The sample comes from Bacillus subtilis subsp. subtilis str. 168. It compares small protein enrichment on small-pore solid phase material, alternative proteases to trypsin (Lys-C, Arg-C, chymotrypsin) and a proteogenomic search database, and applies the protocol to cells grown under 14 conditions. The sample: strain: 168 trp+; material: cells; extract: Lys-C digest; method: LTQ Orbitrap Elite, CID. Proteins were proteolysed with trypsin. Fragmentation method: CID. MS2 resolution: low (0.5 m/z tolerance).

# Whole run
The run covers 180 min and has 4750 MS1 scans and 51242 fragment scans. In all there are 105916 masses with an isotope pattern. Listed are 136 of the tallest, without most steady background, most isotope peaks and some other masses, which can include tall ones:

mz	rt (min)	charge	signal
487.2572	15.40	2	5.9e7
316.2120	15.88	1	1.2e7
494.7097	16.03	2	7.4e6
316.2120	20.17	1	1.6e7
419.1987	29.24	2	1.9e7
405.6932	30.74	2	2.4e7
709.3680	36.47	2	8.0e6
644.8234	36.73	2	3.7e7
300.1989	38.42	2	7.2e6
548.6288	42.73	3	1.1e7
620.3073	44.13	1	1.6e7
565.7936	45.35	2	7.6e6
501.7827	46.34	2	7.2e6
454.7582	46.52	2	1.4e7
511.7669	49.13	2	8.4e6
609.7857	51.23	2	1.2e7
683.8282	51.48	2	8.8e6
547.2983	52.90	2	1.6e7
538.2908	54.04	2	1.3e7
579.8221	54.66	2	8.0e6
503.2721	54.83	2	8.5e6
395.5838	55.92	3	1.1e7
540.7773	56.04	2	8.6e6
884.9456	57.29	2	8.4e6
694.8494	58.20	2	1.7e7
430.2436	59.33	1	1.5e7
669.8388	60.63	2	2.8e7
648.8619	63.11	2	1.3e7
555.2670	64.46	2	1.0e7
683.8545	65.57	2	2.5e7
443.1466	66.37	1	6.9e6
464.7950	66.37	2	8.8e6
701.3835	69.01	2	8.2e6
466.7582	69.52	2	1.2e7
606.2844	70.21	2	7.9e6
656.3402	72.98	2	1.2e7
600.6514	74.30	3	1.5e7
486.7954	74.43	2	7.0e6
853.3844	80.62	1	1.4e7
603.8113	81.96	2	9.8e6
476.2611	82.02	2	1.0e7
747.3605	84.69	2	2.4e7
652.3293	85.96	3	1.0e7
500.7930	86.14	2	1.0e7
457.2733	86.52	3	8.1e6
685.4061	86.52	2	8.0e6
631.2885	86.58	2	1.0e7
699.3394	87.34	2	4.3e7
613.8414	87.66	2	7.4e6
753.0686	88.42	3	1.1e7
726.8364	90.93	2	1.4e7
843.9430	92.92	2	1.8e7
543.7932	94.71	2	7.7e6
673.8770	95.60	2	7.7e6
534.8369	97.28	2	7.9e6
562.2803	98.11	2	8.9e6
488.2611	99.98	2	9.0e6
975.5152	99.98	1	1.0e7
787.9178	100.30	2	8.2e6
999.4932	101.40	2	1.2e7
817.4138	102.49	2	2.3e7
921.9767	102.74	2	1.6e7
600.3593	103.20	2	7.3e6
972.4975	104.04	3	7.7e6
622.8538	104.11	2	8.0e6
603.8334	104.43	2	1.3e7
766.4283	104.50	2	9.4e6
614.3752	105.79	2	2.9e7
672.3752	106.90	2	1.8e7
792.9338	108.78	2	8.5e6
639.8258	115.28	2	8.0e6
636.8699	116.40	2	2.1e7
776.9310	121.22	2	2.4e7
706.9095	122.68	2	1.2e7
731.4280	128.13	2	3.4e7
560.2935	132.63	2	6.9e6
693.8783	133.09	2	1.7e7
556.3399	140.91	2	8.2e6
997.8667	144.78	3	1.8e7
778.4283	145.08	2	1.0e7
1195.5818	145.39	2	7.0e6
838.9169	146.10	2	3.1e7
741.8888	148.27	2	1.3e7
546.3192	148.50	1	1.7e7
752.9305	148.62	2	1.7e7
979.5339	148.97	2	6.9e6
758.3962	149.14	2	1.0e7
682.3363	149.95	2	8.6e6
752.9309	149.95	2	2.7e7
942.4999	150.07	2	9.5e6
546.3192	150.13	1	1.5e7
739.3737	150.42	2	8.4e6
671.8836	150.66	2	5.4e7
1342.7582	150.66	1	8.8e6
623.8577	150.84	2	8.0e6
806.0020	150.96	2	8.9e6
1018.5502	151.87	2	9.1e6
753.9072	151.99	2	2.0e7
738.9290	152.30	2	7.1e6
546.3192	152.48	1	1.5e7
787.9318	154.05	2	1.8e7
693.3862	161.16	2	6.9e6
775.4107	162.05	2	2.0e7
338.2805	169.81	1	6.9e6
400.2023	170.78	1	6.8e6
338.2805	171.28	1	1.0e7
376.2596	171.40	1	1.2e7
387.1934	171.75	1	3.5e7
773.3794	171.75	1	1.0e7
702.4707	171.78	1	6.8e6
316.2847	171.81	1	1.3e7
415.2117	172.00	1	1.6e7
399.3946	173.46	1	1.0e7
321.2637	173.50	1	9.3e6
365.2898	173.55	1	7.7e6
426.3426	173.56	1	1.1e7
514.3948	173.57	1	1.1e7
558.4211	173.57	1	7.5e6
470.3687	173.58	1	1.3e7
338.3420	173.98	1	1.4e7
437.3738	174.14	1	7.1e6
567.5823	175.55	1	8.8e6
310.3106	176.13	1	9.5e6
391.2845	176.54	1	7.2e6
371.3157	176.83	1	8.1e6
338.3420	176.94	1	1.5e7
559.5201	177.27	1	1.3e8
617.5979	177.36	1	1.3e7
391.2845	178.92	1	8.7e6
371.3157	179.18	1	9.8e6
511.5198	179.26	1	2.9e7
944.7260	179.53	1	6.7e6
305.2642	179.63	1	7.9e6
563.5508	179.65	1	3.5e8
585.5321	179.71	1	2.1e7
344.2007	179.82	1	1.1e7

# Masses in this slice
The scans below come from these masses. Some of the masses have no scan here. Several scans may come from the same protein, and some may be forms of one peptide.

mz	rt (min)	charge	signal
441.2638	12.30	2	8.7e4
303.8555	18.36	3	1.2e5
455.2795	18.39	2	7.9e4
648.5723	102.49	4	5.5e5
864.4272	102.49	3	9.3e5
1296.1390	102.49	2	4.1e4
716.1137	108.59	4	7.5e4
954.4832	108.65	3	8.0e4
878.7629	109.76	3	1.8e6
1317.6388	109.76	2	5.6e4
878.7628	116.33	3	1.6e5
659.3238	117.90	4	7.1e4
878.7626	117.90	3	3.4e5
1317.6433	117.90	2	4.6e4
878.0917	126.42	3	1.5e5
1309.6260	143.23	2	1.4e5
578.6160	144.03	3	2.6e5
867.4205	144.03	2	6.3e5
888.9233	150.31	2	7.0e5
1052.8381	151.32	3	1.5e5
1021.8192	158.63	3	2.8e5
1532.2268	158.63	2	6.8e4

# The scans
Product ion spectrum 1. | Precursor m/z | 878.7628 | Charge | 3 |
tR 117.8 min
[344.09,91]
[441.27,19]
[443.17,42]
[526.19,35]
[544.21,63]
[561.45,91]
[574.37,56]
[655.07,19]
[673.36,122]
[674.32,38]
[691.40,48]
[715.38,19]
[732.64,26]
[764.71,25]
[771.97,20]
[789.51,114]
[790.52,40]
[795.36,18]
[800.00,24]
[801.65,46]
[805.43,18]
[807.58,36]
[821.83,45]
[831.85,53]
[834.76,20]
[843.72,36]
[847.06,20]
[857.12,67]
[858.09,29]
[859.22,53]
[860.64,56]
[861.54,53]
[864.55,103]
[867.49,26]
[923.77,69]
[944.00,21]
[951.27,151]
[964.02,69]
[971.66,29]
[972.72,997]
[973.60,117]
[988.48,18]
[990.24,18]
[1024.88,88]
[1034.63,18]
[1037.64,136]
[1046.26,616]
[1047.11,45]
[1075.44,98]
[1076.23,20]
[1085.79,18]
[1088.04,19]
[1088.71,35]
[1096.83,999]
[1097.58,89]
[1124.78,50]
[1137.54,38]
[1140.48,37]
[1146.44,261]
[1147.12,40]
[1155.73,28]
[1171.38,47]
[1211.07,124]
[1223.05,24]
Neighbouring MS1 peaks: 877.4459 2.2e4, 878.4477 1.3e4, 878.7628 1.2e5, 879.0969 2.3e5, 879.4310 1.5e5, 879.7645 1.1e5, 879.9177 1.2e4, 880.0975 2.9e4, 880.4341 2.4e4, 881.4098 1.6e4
Top hit: DVEVTFPEEYHAEDLAGK(carb)PAVFK
Assignment confidence: 90%
Other possibilities: none
Peak identities: y5 561.45 | y6 732.64 | y7 789.51 | y8 860.64 | y10 1088.71 | y17^2+ 972.72 | y18^2+ 1046.26 | y19^2+ 1096.83 | y20^2+ 1146.44 | y21^2+ 1211.07 | b3 344.09 | b4 443.17 | b5 544.21 | b6 691.40 | b18^2+ 1037.64 | b5-18 526.19 | b6-18 673.36 | b6-18 iso1 674.32 | y7 iso1 790.52

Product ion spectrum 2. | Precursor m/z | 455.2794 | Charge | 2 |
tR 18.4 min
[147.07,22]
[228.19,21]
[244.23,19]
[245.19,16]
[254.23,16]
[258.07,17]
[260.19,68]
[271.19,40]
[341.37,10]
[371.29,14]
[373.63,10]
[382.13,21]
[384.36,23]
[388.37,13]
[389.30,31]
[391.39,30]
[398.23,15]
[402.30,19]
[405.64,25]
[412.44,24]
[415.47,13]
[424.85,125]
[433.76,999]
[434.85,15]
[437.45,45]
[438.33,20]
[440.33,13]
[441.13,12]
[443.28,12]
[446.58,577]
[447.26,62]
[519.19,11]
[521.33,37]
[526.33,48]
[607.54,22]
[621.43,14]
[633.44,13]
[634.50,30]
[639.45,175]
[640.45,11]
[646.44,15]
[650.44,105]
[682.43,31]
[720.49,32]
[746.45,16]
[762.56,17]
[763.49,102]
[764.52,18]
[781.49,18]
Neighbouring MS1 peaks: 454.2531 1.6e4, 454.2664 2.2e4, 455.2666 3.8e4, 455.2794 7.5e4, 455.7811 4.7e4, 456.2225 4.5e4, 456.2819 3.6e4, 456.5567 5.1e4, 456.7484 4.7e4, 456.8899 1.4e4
Top hit: VK(carb)IHEIK
Assignment confidence: 50%
Other possibilities: (carb)-VKIHEIK (confidence 40%)
Peak identities (top candidate): y1 147.07 | y2 260.19 | y3 389.30 | y4 526.33 | y5 639.45 | b2 271.19 | b3 384.36 | b4 521.33 | b5 650.44 | b6 763.49 | prec-18^2+ 446.58 | y5 iso1 640.45 | b6 iso1 764.52

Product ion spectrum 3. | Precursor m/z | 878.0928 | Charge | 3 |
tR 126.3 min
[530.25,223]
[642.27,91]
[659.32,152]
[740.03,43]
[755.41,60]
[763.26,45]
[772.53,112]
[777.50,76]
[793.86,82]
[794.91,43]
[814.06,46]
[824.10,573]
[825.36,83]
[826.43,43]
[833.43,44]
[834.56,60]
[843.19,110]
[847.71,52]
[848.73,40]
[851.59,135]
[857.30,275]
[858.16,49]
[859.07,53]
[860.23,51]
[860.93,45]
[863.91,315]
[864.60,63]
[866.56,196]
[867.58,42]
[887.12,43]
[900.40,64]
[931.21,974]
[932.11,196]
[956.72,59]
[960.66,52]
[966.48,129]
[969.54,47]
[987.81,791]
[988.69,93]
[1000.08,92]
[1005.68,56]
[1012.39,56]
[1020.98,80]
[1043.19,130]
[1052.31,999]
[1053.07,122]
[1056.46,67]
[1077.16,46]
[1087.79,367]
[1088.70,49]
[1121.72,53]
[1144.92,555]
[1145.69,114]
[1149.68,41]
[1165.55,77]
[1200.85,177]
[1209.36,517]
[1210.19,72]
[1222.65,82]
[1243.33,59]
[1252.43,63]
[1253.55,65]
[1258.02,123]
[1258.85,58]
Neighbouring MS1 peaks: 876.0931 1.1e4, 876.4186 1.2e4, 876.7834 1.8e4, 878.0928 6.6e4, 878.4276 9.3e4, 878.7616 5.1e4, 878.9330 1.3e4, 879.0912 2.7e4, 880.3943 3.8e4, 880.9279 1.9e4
Top hit: (cam)-ASENAEIDVPQAMVDTELDRMLK
Assignment confidence: 75%
Other possibilities: none
Peak identities: y8 1005.68 | y14^2+ 824.10 | y16^2+ 931.21 | y17^2+ 987.81 | y18^2+ 1052.31 | y19^2+ 1087.79 | y20^2+ 1144.92 | y21^2+ 1209.36 | b5 530.25 | b6 659.32 | b7 772.53 | b20^2+ 1121.72 | b7-17 755.41 | b9-17 969.54 | b6-17 or b12^2+ 642.27

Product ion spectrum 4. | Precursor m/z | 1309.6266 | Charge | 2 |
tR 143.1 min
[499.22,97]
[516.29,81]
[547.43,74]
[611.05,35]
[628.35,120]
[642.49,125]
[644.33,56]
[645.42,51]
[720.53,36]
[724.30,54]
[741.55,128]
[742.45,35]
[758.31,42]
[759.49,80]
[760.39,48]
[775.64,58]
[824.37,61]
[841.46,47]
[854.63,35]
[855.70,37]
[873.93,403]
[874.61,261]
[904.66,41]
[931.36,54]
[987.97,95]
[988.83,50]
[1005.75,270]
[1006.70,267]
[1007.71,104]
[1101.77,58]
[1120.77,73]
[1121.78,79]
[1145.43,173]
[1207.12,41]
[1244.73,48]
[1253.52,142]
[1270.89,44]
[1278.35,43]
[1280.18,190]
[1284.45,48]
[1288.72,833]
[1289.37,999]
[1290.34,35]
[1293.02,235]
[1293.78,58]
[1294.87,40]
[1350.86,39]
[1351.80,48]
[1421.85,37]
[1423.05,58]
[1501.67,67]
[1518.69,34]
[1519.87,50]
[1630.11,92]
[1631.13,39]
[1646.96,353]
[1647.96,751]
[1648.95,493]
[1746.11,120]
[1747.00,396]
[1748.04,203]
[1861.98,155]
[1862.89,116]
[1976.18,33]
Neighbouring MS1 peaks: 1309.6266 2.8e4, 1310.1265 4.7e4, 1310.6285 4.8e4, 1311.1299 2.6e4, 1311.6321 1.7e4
Top hit: (carb)-ASENAEIDVPQAMVDTELDRMLK
Assignment confidence: 75%
Other possibilities: none
Peak identities: y4 547.43 | y6 775.64 | y7 904.66 | y8 1005.75 | y9 1120.77 | y11 1350.86 | y12 1421.85 | y14 1646.96 | y14^2+ 824.37 | y15 1746.11 | y15^2+ 873.93 | y16^2+ 931.36 | y17^2+ 987.97 | b5 516.29 | b7 758.31 | b5-17 499.22 | b6-17 628.35 | b7-17 741.55 | b8-18 855.70 | b7-17 iso1 742.45

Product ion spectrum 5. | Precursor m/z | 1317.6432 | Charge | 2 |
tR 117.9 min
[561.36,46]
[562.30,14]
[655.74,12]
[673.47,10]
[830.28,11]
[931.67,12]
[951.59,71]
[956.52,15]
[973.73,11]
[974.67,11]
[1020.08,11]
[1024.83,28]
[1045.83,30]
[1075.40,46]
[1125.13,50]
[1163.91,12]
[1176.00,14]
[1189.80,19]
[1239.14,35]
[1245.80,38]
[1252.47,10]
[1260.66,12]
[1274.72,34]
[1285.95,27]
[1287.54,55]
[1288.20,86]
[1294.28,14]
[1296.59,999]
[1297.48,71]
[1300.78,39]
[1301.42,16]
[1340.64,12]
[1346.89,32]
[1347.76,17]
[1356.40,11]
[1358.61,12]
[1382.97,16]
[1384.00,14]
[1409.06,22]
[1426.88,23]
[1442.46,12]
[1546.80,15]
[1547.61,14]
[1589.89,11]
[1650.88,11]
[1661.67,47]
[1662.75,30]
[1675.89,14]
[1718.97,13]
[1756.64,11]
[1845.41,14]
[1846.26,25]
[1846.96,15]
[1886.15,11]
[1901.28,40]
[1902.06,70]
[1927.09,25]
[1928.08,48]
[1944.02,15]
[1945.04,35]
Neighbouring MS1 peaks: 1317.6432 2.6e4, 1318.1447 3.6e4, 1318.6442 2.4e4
Top hit: DVEVTFPEEYHAEDLAGK(carb)PAVFK
Assignment confidence: 35%
Other possibilities: none
Peak identities: y5 561.36 | b14 1661.67 | y17-17 1927.09 | y5 iso1 562.30 | b14 iso1 1662.75

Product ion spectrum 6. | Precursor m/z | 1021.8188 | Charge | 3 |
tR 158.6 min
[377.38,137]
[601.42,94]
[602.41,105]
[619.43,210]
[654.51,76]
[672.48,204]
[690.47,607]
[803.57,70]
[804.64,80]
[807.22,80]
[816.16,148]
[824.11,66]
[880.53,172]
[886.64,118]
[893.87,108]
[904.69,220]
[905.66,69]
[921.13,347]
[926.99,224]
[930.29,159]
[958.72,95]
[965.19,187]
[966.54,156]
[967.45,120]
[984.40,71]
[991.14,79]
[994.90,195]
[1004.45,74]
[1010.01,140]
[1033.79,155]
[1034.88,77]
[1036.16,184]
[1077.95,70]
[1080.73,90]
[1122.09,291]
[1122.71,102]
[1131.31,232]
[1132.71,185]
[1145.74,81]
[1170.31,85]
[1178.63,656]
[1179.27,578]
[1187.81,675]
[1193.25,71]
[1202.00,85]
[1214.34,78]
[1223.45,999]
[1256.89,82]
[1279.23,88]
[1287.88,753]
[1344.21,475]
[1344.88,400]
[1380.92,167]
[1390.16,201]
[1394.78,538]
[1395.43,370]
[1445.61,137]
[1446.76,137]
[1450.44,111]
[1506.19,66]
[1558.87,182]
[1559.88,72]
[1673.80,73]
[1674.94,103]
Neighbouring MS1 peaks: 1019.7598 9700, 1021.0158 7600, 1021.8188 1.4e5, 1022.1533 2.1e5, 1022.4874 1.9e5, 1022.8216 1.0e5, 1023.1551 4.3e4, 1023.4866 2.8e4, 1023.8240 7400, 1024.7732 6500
Top hit: ELPELDDEFAK(carb)DIDEEVETLAELTEK
Assignment confidence: 55%
Other possibilities: (carb)-ELPELDDEFAKDIDEEVETLAELTEK (confidence 25%)
Peak identities (top candidate): y3 377.38 | y5 619.43 | y6 690.47 | y7 803.57 | y8 904.69 | y10 1132.71 | b12 1445.61 | b13 1558.87 | b14 1673.80 | b16^2+ 966.54 | b18^2+ 1080.73 | b19^2+ 1131.31 | b20^2+ 1187.81 | b21^2+ 1223.45 | b22^2+ 1287.88 | b23^2+ 1344.21 | b24^2+ 1394.78 | y5-18 601.42 | y5-17 602.41 | y6-18 672.48 | y8-18 886.64 | b19-18^2+ 1122.09 | b20-18^2+ 1178.63 | b21-18^2+ 1214.34 | b25-18^2+ 1450.44 | y8 iso1 905.66 | b12 iso1 1446.76 | b13 iso1 1559.88

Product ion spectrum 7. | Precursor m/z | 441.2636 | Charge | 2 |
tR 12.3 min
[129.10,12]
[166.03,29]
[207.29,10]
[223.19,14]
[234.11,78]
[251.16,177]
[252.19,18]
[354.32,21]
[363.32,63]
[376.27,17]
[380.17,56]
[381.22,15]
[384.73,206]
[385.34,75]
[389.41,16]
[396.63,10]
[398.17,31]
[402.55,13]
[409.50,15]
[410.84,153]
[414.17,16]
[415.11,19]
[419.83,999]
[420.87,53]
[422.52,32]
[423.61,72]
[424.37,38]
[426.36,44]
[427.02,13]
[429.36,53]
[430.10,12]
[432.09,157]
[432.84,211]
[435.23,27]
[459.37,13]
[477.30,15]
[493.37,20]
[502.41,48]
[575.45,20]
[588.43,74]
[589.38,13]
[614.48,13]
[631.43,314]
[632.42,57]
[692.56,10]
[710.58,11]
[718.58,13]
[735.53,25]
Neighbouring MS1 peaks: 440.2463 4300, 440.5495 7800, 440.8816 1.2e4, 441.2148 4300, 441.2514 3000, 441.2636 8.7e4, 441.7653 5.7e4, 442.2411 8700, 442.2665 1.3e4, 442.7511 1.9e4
Top hit: IHEIK(carb)AK
Assignment confidence: 80%
Other possibilities: IHEIKAK(carb) (confidence 10%)
Peak identities (top candidate): y4 502.41 | y5 631.43 | y6^2+ 384.73 | b2 251.16 | b3 380.17 | b4 493.37 | b6 735.53 | prec-18^2+ 432.09 | b3 iso1 381.22 | y5 iso1 632.42

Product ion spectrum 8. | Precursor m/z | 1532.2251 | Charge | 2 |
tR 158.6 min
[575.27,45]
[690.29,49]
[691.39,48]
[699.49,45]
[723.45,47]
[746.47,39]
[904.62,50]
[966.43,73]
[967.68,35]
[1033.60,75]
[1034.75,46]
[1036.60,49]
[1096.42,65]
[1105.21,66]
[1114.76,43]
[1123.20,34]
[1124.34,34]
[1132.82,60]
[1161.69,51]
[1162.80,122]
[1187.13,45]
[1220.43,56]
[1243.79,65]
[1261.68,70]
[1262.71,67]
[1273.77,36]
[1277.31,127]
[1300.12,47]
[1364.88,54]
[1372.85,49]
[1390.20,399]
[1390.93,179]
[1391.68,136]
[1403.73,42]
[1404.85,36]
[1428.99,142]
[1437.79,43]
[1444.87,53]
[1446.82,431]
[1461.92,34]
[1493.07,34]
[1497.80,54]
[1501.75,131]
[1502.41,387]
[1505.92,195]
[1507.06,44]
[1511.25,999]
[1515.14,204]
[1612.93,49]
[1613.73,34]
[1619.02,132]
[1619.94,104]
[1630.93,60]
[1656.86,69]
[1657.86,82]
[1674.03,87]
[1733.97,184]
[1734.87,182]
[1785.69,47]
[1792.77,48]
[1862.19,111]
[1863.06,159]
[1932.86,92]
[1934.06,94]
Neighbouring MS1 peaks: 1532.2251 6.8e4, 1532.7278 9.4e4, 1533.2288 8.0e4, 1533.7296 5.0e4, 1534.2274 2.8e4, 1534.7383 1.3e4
Top hit: (carb)-ELPELDDEFAKDIDEEVETLAELTEK
Assignment confidence: 70%
Other possibilities: none
Peak identities: y8 904.62 | y9 1033.60 | y10 1132.82 | y11 1261.68 | y12 1390.93 | y13 1505.92 | y14 1619.02 | y15 1733.97 | y16 1862.19 | y17 1932.86 | y19^2+ 1105.21 | y20^2+ 1162.80 | y21^2+ 1220.43 | b14 1674.03 | y10-18 1114.76 | y11-18 1243.79 | y12-18 1372.85 | b12-17 1428.99 | b14-17 1656.86 | y9 iso1 1034.75 | y11 iso1 1262.71 | y13 iso1 1507.06 | y14 iso1 1619.94 | b14-17 iso1 1657.86 | y15 iso1 1734.87 | y17 iso1 1934.06

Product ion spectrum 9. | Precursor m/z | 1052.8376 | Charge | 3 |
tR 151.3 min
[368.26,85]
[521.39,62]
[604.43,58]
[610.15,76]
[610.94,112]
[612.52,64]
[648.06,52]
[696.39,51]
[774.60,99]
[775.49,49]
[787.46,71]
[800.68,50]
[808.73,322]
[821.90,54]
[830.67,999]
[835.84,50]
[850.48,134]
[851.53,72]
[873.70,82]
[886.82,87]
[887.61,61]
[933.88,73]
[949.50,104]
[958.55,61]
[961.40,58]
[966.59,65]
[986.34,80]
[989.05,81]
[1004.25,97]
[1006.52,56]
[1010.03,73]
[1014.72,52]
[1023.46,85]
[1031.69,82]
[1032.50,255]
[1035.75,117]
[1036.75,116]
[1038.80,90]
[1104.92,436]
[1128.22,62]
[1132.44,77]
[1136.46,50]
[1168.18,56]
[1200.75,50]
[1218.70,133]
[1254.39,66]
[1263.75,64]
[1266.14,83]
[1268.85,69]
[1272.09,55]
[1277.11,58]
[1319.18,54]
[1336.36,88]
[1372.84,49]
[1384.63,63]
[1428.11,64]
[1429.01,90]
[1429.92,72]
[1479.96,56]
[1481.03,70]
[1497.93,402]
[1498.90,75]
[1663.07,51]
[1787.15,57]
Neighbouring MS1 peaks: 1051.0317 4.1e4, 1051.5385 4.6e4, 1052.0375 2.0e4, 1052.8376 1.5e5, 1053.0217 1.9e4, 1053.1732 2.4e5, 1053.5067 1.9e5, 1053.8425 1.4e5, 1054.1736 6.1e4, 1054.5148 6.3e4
Top hit: (carb)-AENYSLEVGSGSFIPGFEDQLVGLEAGAEK
Assignment confidence: 40%
Other possibilities: none
Peak identities: y6 604.43 | y8 774.60 | y9 873.70 | y16^2+ 830.67 | y17^2+ 886.82 | y19^2+ 1004.25 | y20^2+ 1032.50 | y22^2+ 1104.92 | y24^2+ 1218.70 | b4 521.39 | b7 850.48 | b8 949.50 | b9 1006.52 | b13 1384.63 | b14 1497.93 | y25-18^2+ 1266.14 | b14-18 1479.96 | y8 iso1 775.49 | b7 iso1 851.53 | b14 iso1 1498.90

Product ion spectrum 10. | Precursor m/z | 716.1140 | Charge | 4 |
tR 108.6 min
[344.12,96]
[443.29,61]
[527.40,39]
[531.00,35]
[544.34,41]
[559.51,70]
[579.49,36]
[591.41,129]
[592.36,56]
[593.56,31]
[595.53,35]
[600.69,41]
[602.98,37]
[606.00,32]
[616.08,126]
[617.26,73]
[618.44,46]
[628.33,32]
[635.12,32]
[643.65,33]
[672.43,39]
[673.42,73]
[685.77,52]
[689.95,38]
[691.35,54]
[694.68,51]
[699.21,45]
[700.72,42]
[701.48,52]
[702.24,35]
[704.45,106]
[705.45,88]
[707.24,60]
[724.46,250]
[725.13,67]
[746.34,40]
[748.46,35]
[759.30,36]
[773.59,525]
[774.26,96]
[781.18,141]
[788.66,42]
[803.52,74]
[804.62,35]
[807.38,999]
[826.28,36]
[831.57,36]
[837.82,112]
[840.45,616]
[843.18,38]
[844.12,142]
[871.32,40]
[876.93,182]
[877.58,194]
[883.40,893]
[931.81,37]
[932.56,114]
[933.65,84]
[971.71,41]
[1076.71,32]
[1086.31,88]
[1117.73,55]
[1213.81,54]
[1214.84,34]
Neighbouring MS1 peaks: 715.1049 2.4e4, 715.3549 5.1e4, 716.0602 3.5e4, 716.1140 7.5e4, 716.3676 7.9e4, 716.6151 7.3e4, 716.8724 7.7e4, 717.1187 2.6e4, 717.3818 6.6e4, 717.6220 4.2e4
Top hit: no confident match

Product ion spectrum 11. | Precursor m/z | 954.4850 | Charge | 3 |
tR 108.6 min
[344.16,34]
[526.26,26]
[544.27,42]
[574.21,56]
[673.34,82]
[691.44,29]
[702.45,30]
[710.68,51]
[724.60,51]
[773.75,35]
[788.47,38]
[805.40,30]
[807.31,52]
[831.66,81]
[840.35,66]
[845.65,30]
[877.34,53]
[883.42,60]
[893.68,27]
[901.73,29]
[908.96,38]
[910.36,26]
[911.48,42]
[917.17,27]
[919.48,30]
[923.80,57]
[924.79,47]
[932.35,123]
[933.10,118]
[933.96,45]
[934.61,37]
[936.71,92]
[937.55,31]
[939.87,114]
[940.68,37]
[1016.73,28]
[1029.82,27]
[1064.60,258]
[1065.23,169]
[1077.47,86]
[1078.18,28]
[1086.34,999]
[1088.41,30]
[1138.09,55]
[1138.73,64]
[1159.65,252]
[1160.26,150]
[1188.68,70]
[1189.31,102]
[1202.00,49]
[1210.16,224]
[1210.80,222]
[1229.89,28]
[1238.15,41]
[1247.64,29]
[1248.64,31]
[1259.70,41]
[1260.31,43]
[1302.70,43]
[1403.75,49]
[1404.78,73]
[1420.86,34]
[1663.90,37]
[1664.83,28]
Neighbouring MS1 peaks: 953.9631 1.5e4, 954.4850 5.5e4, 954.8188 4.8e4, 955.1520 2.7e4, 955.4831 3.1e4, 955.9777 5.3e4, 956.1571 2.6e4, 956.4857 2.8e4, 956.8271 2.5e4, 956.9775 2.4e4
Compared with scan 1, the neutral mass is about 227.17 Da heavier. Shared peaks include scan 1's b3, b5 and b6. Moved by the same mass, divided by the ion's charge: scan 1's y7 to 1016.73 (y9 here), y17^2+ to 1086.34 (y19^2+ here), y18^2+ to 1159.65 (y20^2+ here), y19^2+ to 1210.16 (y21^2+ here), y20^2+ to 1259.70 (y22^2+ here).
Top hit: DVEVTFPEEYHAEDLAGKPAVFK(carb)VK
Assignment confidence: 55%
Other possibilities: DVEVTFPEEYHAEDLAGK(carb)PAVFKVK (confidence 20%)
Peak identities (top candidate): y9 1016.73 | y19^2+ 1086.34 | y20^2+ 1159.65 | y21^2+ 1210.16 | y22^2+ 1259.70 | b3 344.16 | b5 544.27 | b6 691.44 | b7 788.47 | b19^2+ 1064.60 | b5-18 526.26 | b6-18 673.34 | y7 or b14^2+ 831.66 | y19-18^2+ or y19-17^2+ 1077.47

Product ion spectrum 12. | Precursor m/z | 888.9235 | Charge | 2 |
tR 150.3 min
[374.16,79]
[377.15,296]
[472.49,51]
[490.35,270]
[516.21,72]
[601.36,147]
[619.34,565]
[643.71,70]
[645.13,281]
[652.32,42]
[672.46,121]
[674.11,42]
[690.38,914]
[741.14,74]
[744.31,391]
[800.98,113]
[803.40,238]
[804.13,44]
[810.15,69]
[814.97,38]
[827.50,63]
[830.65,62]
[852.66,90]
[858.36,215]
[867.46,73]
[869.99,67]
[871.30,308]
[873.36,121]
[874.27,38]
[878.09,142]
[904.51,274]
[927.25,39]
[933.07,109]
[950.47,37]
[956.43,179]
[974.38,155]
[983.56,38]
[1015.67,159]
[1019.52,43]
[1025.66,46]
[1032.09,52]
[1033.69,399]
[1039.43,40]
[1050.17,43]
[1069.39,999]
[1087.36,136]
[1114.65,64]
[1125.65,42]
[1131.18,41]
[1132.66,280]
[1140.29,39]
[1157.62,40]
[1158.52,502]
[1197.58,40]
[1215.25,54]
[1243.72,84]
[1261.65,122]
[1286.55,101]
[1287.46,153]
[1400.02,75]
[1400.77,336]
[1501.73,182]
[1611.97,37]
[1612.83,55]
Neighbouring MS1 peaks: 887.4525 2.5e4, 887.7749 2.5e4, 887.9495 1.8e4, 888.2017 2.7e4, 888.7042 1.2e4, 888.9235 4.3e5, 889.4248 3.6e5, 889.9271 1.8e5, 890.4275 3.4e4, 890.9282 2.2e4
Top hit: (carb)-DIDEEVETLAELTEK
Assignment confidence: 90%
Other possibilities: none
Peak identities: y3 377.15 | y4 490.35 | y5 619.34 | y6 690.38 | y7 803.40 | y8 904.51 | y9 1033.69 | y10 1132.66 | y11 1261.65 | y14^2+ 810.15 | b4 516.21 | b5 645.13 | b6 744.31 | b7 873.36 | b8 974.38 | b9 1087.36 | b10 1158.52 | b11 1287.46 | b12 1400.77 | b13 1501.73 | y5-18 601.36 | y6-18 672.46 | y10-18 1114.65 | y11-18 1243.72 | y14-18^2+ 800.98 | b8-18 956.43 | b9-18 1069.39 | b14-18 1612.83 | b7 iso1 874.27

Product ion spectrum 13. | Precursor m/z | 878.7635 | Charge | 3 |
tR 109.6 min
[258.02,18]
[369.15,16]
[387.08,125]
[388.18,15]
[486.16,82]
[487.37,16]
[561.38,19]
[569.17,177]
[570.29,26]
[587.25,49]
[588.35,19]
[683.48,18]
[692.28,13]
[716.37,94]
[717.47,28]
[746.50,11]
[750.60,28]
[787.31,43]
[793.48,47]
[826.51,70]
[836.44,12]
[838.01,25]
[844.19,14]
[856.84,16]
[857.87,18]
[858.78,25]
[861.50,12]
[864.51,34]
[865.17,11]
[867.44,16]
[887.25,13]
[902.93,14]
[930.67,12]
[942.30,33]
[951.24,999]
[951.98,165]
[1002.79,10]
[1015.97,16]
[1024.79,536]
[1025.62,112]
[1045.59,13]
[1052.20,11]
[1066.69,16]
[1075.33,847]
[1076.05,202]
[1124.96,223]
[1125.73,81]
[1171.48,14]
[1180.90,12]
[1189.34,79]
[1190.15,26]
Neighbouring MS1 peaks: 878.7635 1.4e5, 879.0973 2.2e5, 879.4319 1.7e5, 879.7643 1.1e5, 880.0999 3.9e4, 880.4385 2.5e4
Top hit: (carb)-DVEVTFPEEYHAEDLAGKPAVFK
Assignment confidence: 85%
Other possibilities: none
Peak identities: y15^2+ 838.01 | y17^2+ 951.24 | y18^2+ 1024.79 | y19^2+ 1075.33 | y20^2+ 1124.96 | y21^2+ 1189.34 | b3 387.08 | b4 486.16 | b5 587.25 | b5-18 569.17 | b6-18 716.37 | b3 iso1 388.18 | b5-18 iso1 570.29 | b5 iso1 588.35 | b6-18 iso1 717.47

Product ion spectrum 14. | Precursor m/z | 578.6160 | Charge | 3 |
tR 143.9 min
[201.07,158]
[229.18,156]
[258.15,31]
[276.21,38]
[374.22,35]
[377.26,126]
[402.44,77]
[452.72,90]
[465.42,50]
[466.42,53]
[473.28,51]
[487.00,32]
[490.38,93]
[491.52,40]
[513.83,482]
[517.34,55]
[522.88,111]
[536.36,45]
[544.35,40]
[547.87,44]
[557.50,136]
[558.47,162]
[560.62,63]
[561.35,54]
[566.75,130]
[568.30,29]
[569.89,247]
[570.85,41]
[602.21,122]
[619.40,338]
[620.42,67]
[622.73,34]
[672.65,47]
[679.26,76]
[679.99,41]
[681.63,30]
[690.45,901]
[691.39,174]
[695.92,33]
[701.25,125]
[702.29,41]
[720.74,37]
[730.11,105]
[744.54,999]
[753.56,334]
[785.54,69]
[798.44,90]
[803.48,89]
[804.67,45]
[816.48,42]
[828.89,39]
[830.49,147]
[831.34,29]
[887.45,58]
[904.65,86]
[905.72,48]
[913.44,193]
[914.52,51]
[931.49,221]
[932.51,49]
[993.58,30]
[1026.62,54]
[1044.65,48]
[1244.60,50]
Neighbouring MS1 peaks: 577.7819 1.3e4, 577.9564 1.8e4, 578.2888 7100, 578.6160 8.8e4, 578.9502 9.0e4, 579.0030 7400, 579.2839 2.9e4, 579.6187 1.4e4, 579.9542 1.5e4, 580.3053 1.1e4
Against scan 12, this peptide measures about 43.01 Da lighter. Recurring here: scan 12's y3, y4, y5, y6, y7 and y8. Shifted by that mass: scan 12's b5 to 602.21, b6 to 701.25, b7 to 830.49, b8 to 931.49, b9 to 1044.65.
Top hit: DIDEEVETLAELTEK
Assignment confidence: 99%
Other possibilities: none
Peak identities: y2 276.21 | y3 377.26 | y4 490.38 | y5 619.40 | y6 690.45 | y7 803.48 | y7^2+ 402.44 | y8 904.65 | y8^2+ 452.72 | y9^2+ 517.34 | y10^2+ 566.75 | y12^2+ 695.92 | y13^2+ 753.56 | b2 229.18 | b5 602.21 | b6 701.25 | b7 830.49 | b8 931.49 | b8^2+ 466.42 | b9 1044.65 | b9^2+ 522.88 | b10^2+ 558.47 | b11 1244.60 | b13^2+ 730.11 | y2-18 258.15 | y13-18^2+ 744.54 | b8-18 913.44 | b9-18 1026.62 | b9-18^2+ 513.83 | y4 iso1 491.52 | y5 iso1 620.42 | y6 iso1 691.39 | b6 iso1 702.29 | y7 iso1 804.67 | b7 iso1 831.34 | y8 iso1 905.72 | b8-18 iso1 914.52 | b8 iso1 932.51

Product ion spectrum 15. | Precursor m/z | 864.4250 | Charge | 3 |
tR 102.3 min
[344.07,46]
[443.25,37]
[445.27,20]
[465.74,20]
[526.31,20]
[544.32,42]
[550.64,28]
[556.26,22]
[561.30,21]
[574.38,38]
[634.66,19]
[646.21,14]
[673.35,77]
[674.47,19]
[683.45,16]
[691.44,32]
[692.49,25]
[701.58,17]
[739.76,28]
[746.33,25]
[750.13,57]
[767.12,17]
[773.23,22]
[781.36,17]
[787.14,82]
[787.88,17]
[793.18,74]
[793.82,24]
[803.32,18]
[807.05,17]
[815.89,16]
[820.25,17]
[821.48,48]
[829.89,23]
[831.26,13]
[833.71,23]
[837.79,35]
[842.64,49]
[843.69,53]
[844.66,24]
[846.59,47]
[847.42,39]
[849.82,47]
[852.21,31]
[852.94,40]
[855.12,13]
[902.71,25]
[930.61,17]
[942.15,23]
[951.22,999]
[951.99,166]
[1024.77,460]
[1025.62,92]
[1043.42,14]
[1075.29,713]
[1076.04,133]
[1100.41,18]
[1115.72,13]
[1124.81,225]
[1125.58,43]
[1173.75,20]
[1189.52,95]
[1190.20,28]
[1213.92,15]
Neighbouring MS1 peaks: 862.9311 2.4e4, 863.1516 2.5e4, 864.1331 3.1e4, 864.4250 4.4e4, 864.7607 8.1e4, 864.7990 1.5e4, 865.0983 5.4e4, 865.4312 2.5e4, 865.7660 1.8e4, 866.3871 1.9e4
Against scan 1, this peptide measures about 43.01 Da lighter. Recurring here: that scan's b3, b4, b6 and y5. Shifted by that mass, divided by the ion's charge: that scan's y17^2+ to 951.22, y18^2+ to 1024.77, y19^2+ to 1075.29, y20^2+ to 1124.81, y21^2+ to 1189.52.
Top hit: DVEVTFPEEYHAEDLAGKPAVFK
Assignment confidence: 99%
Other possibilities: none
Peak identities: y5 561.30 | y16^2+ 902.71 | y17^2+ 951.22 | y18^2+ 1024.77 | y19^2+ 1075.29 | y20^2+ 1124.81 | y21^2+ 1189.52 | b3 344.07 | b4 443.25 | b6 691.44 | y21-18^3+ 787.14 | b5-18 526.31 | b6-18 673.35 | b6-18 iso1 674.47

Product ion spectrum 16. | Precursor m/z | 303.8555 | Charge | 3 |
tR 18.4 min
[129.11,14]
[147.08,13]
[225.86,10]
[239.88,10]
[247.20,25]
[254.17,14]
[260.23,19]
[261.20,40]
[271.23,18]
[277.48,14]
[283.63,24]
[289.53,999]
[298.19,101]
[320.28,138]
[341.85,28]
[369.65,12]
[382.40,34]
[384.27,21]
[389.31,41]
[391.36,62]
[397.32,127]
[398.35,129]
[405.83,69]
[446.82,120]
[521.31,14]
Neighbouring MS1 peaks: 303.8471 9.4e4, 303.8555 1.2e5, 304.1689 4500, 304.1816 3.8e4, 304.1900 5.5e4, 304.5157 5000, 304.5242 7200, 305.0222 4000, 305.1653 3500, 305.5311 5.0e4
Top hit: (carb)-VKIHEIK
Assignment confidence: 50%
Other possibilities: VK(carb)IHEIK (confidence 40%)
Peak identities (top candidate): y3 389.31 | y5^2+ 320.28 | b4 521.31 | b4^2+ 261.20 | b6^2+ 382.40 | prec-18^3+ 298.19

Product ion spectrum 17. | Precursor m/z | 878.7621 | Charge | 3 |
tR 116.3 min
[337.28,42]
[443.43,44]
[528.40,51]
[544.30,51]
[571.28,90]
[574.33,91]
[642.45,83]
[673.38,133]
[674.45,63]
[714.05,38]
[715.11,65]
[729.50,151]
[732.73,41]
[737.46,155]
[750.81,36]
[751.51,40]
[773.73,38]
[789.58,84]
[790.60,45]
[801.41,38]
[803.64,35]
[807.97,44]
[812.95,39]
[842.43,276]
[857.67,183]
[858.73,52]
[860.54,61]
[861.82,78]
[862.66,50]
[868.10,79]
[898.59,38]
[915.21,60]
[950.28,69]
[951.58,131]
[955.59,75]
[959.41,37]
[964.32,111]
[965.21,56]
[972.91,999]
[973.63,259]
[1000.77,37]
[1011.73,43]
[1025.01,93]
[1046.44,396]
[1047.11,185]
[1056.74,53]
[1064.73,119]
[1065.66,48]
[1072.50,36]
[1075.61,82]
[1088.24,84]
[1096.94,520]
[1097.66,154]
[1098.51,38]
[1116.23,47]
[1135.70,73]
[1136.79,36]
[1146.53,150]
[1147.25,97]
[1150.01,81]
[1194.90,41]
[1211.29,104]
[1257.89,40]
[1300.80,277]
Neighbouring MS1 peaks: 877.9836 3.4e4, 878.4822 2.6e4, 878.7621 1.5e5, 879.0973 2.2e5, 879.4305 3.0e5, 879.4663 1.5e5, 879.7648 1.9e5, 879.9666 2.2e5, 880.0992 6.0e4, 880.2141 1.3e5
Top hit: unidentified

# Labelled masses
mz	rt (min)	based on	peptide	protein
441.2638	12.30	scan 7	IHEIK(carb)AK (site uncertain)	tig
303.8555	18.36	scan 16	(carb)-VKIHEIK (site uncertain)	tig
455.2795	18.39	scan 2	VK(carb)IHEIK (site uncertain)	tig
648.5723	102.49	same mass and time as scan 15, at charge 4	DVEVTFPEEYHAEDLAGKPAVFK	tig
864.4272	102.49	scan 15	DVEVTFPEEYHAEDLAGKPAVFK	tig
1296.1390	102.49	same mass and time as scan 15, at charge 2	DVEVTFPEEYHAEDLAGKPAVFK	tig
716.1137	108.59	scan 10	unknown	-
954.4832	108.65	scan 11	DVEVTFPEEYHAEDLAGKPAVFK(carb)VK (uncertain)	tig, if the peptide is right
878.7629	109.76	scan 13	(carb)-DVEVTFPEEYHAEDLAGKPAVFK	tig
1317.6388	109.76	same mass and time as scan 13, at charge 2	(carb)-DVEVTFPEEYHAEDLAGKPAVFK	tig
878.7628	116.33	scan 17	unknown	-
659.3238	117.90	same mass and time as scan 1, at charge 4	DVEVTFPEEYHAEDLAGK(carb)PAVFK	tig
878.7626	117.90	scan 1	DVEVTFPEEYHAEDLAGK(carb)PAVFK	tig
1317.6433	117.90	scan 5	DVEVTFPEEYHAEDLAGK(carb)PAVFK (only a guess)	tig, if the peptide is right
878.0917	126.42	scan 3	(cam)-ASENAEIDVPQAMVDTELDRMLK (uncertain)	tig, if the peptide is right
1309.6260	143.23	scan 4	(carb)-ASENAEIDVPQAMVDTELDRMLK (uncertain)	tig, if the peptide is right
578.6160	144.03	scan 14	DIDEEVETLAELTEK	tig
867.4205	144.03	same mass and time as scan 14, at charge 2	DIDEEVETLAELTEK	tig
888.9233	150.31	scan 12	(carb)-DIDEEVETLAELTEK	tig
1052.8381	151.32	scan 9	(carb)-AENYSLEVGSGSFIPGFEDQLVGLEAGAEK (only a guess)	tig, if the peptide is right
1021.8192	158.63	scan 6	ELPELDDEFAK(carb)DIDEEVETLAELTEK (site uncertain)	tig
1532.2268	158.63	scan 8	(carb)-ELPELDDEFAKDIDEEVETLAELTEK (uncertain)	tig, if the peptide is right

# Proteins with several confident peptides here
- Scans 1, 2, 6, 7, 12, 13, 14, 15 and 16: 5 peptides of Trigger factor (tig, P80698). These scans cover residues 214-271 of its 424 residues. Scans 3, 4, 5, 8, 9 and 11 may belong here too.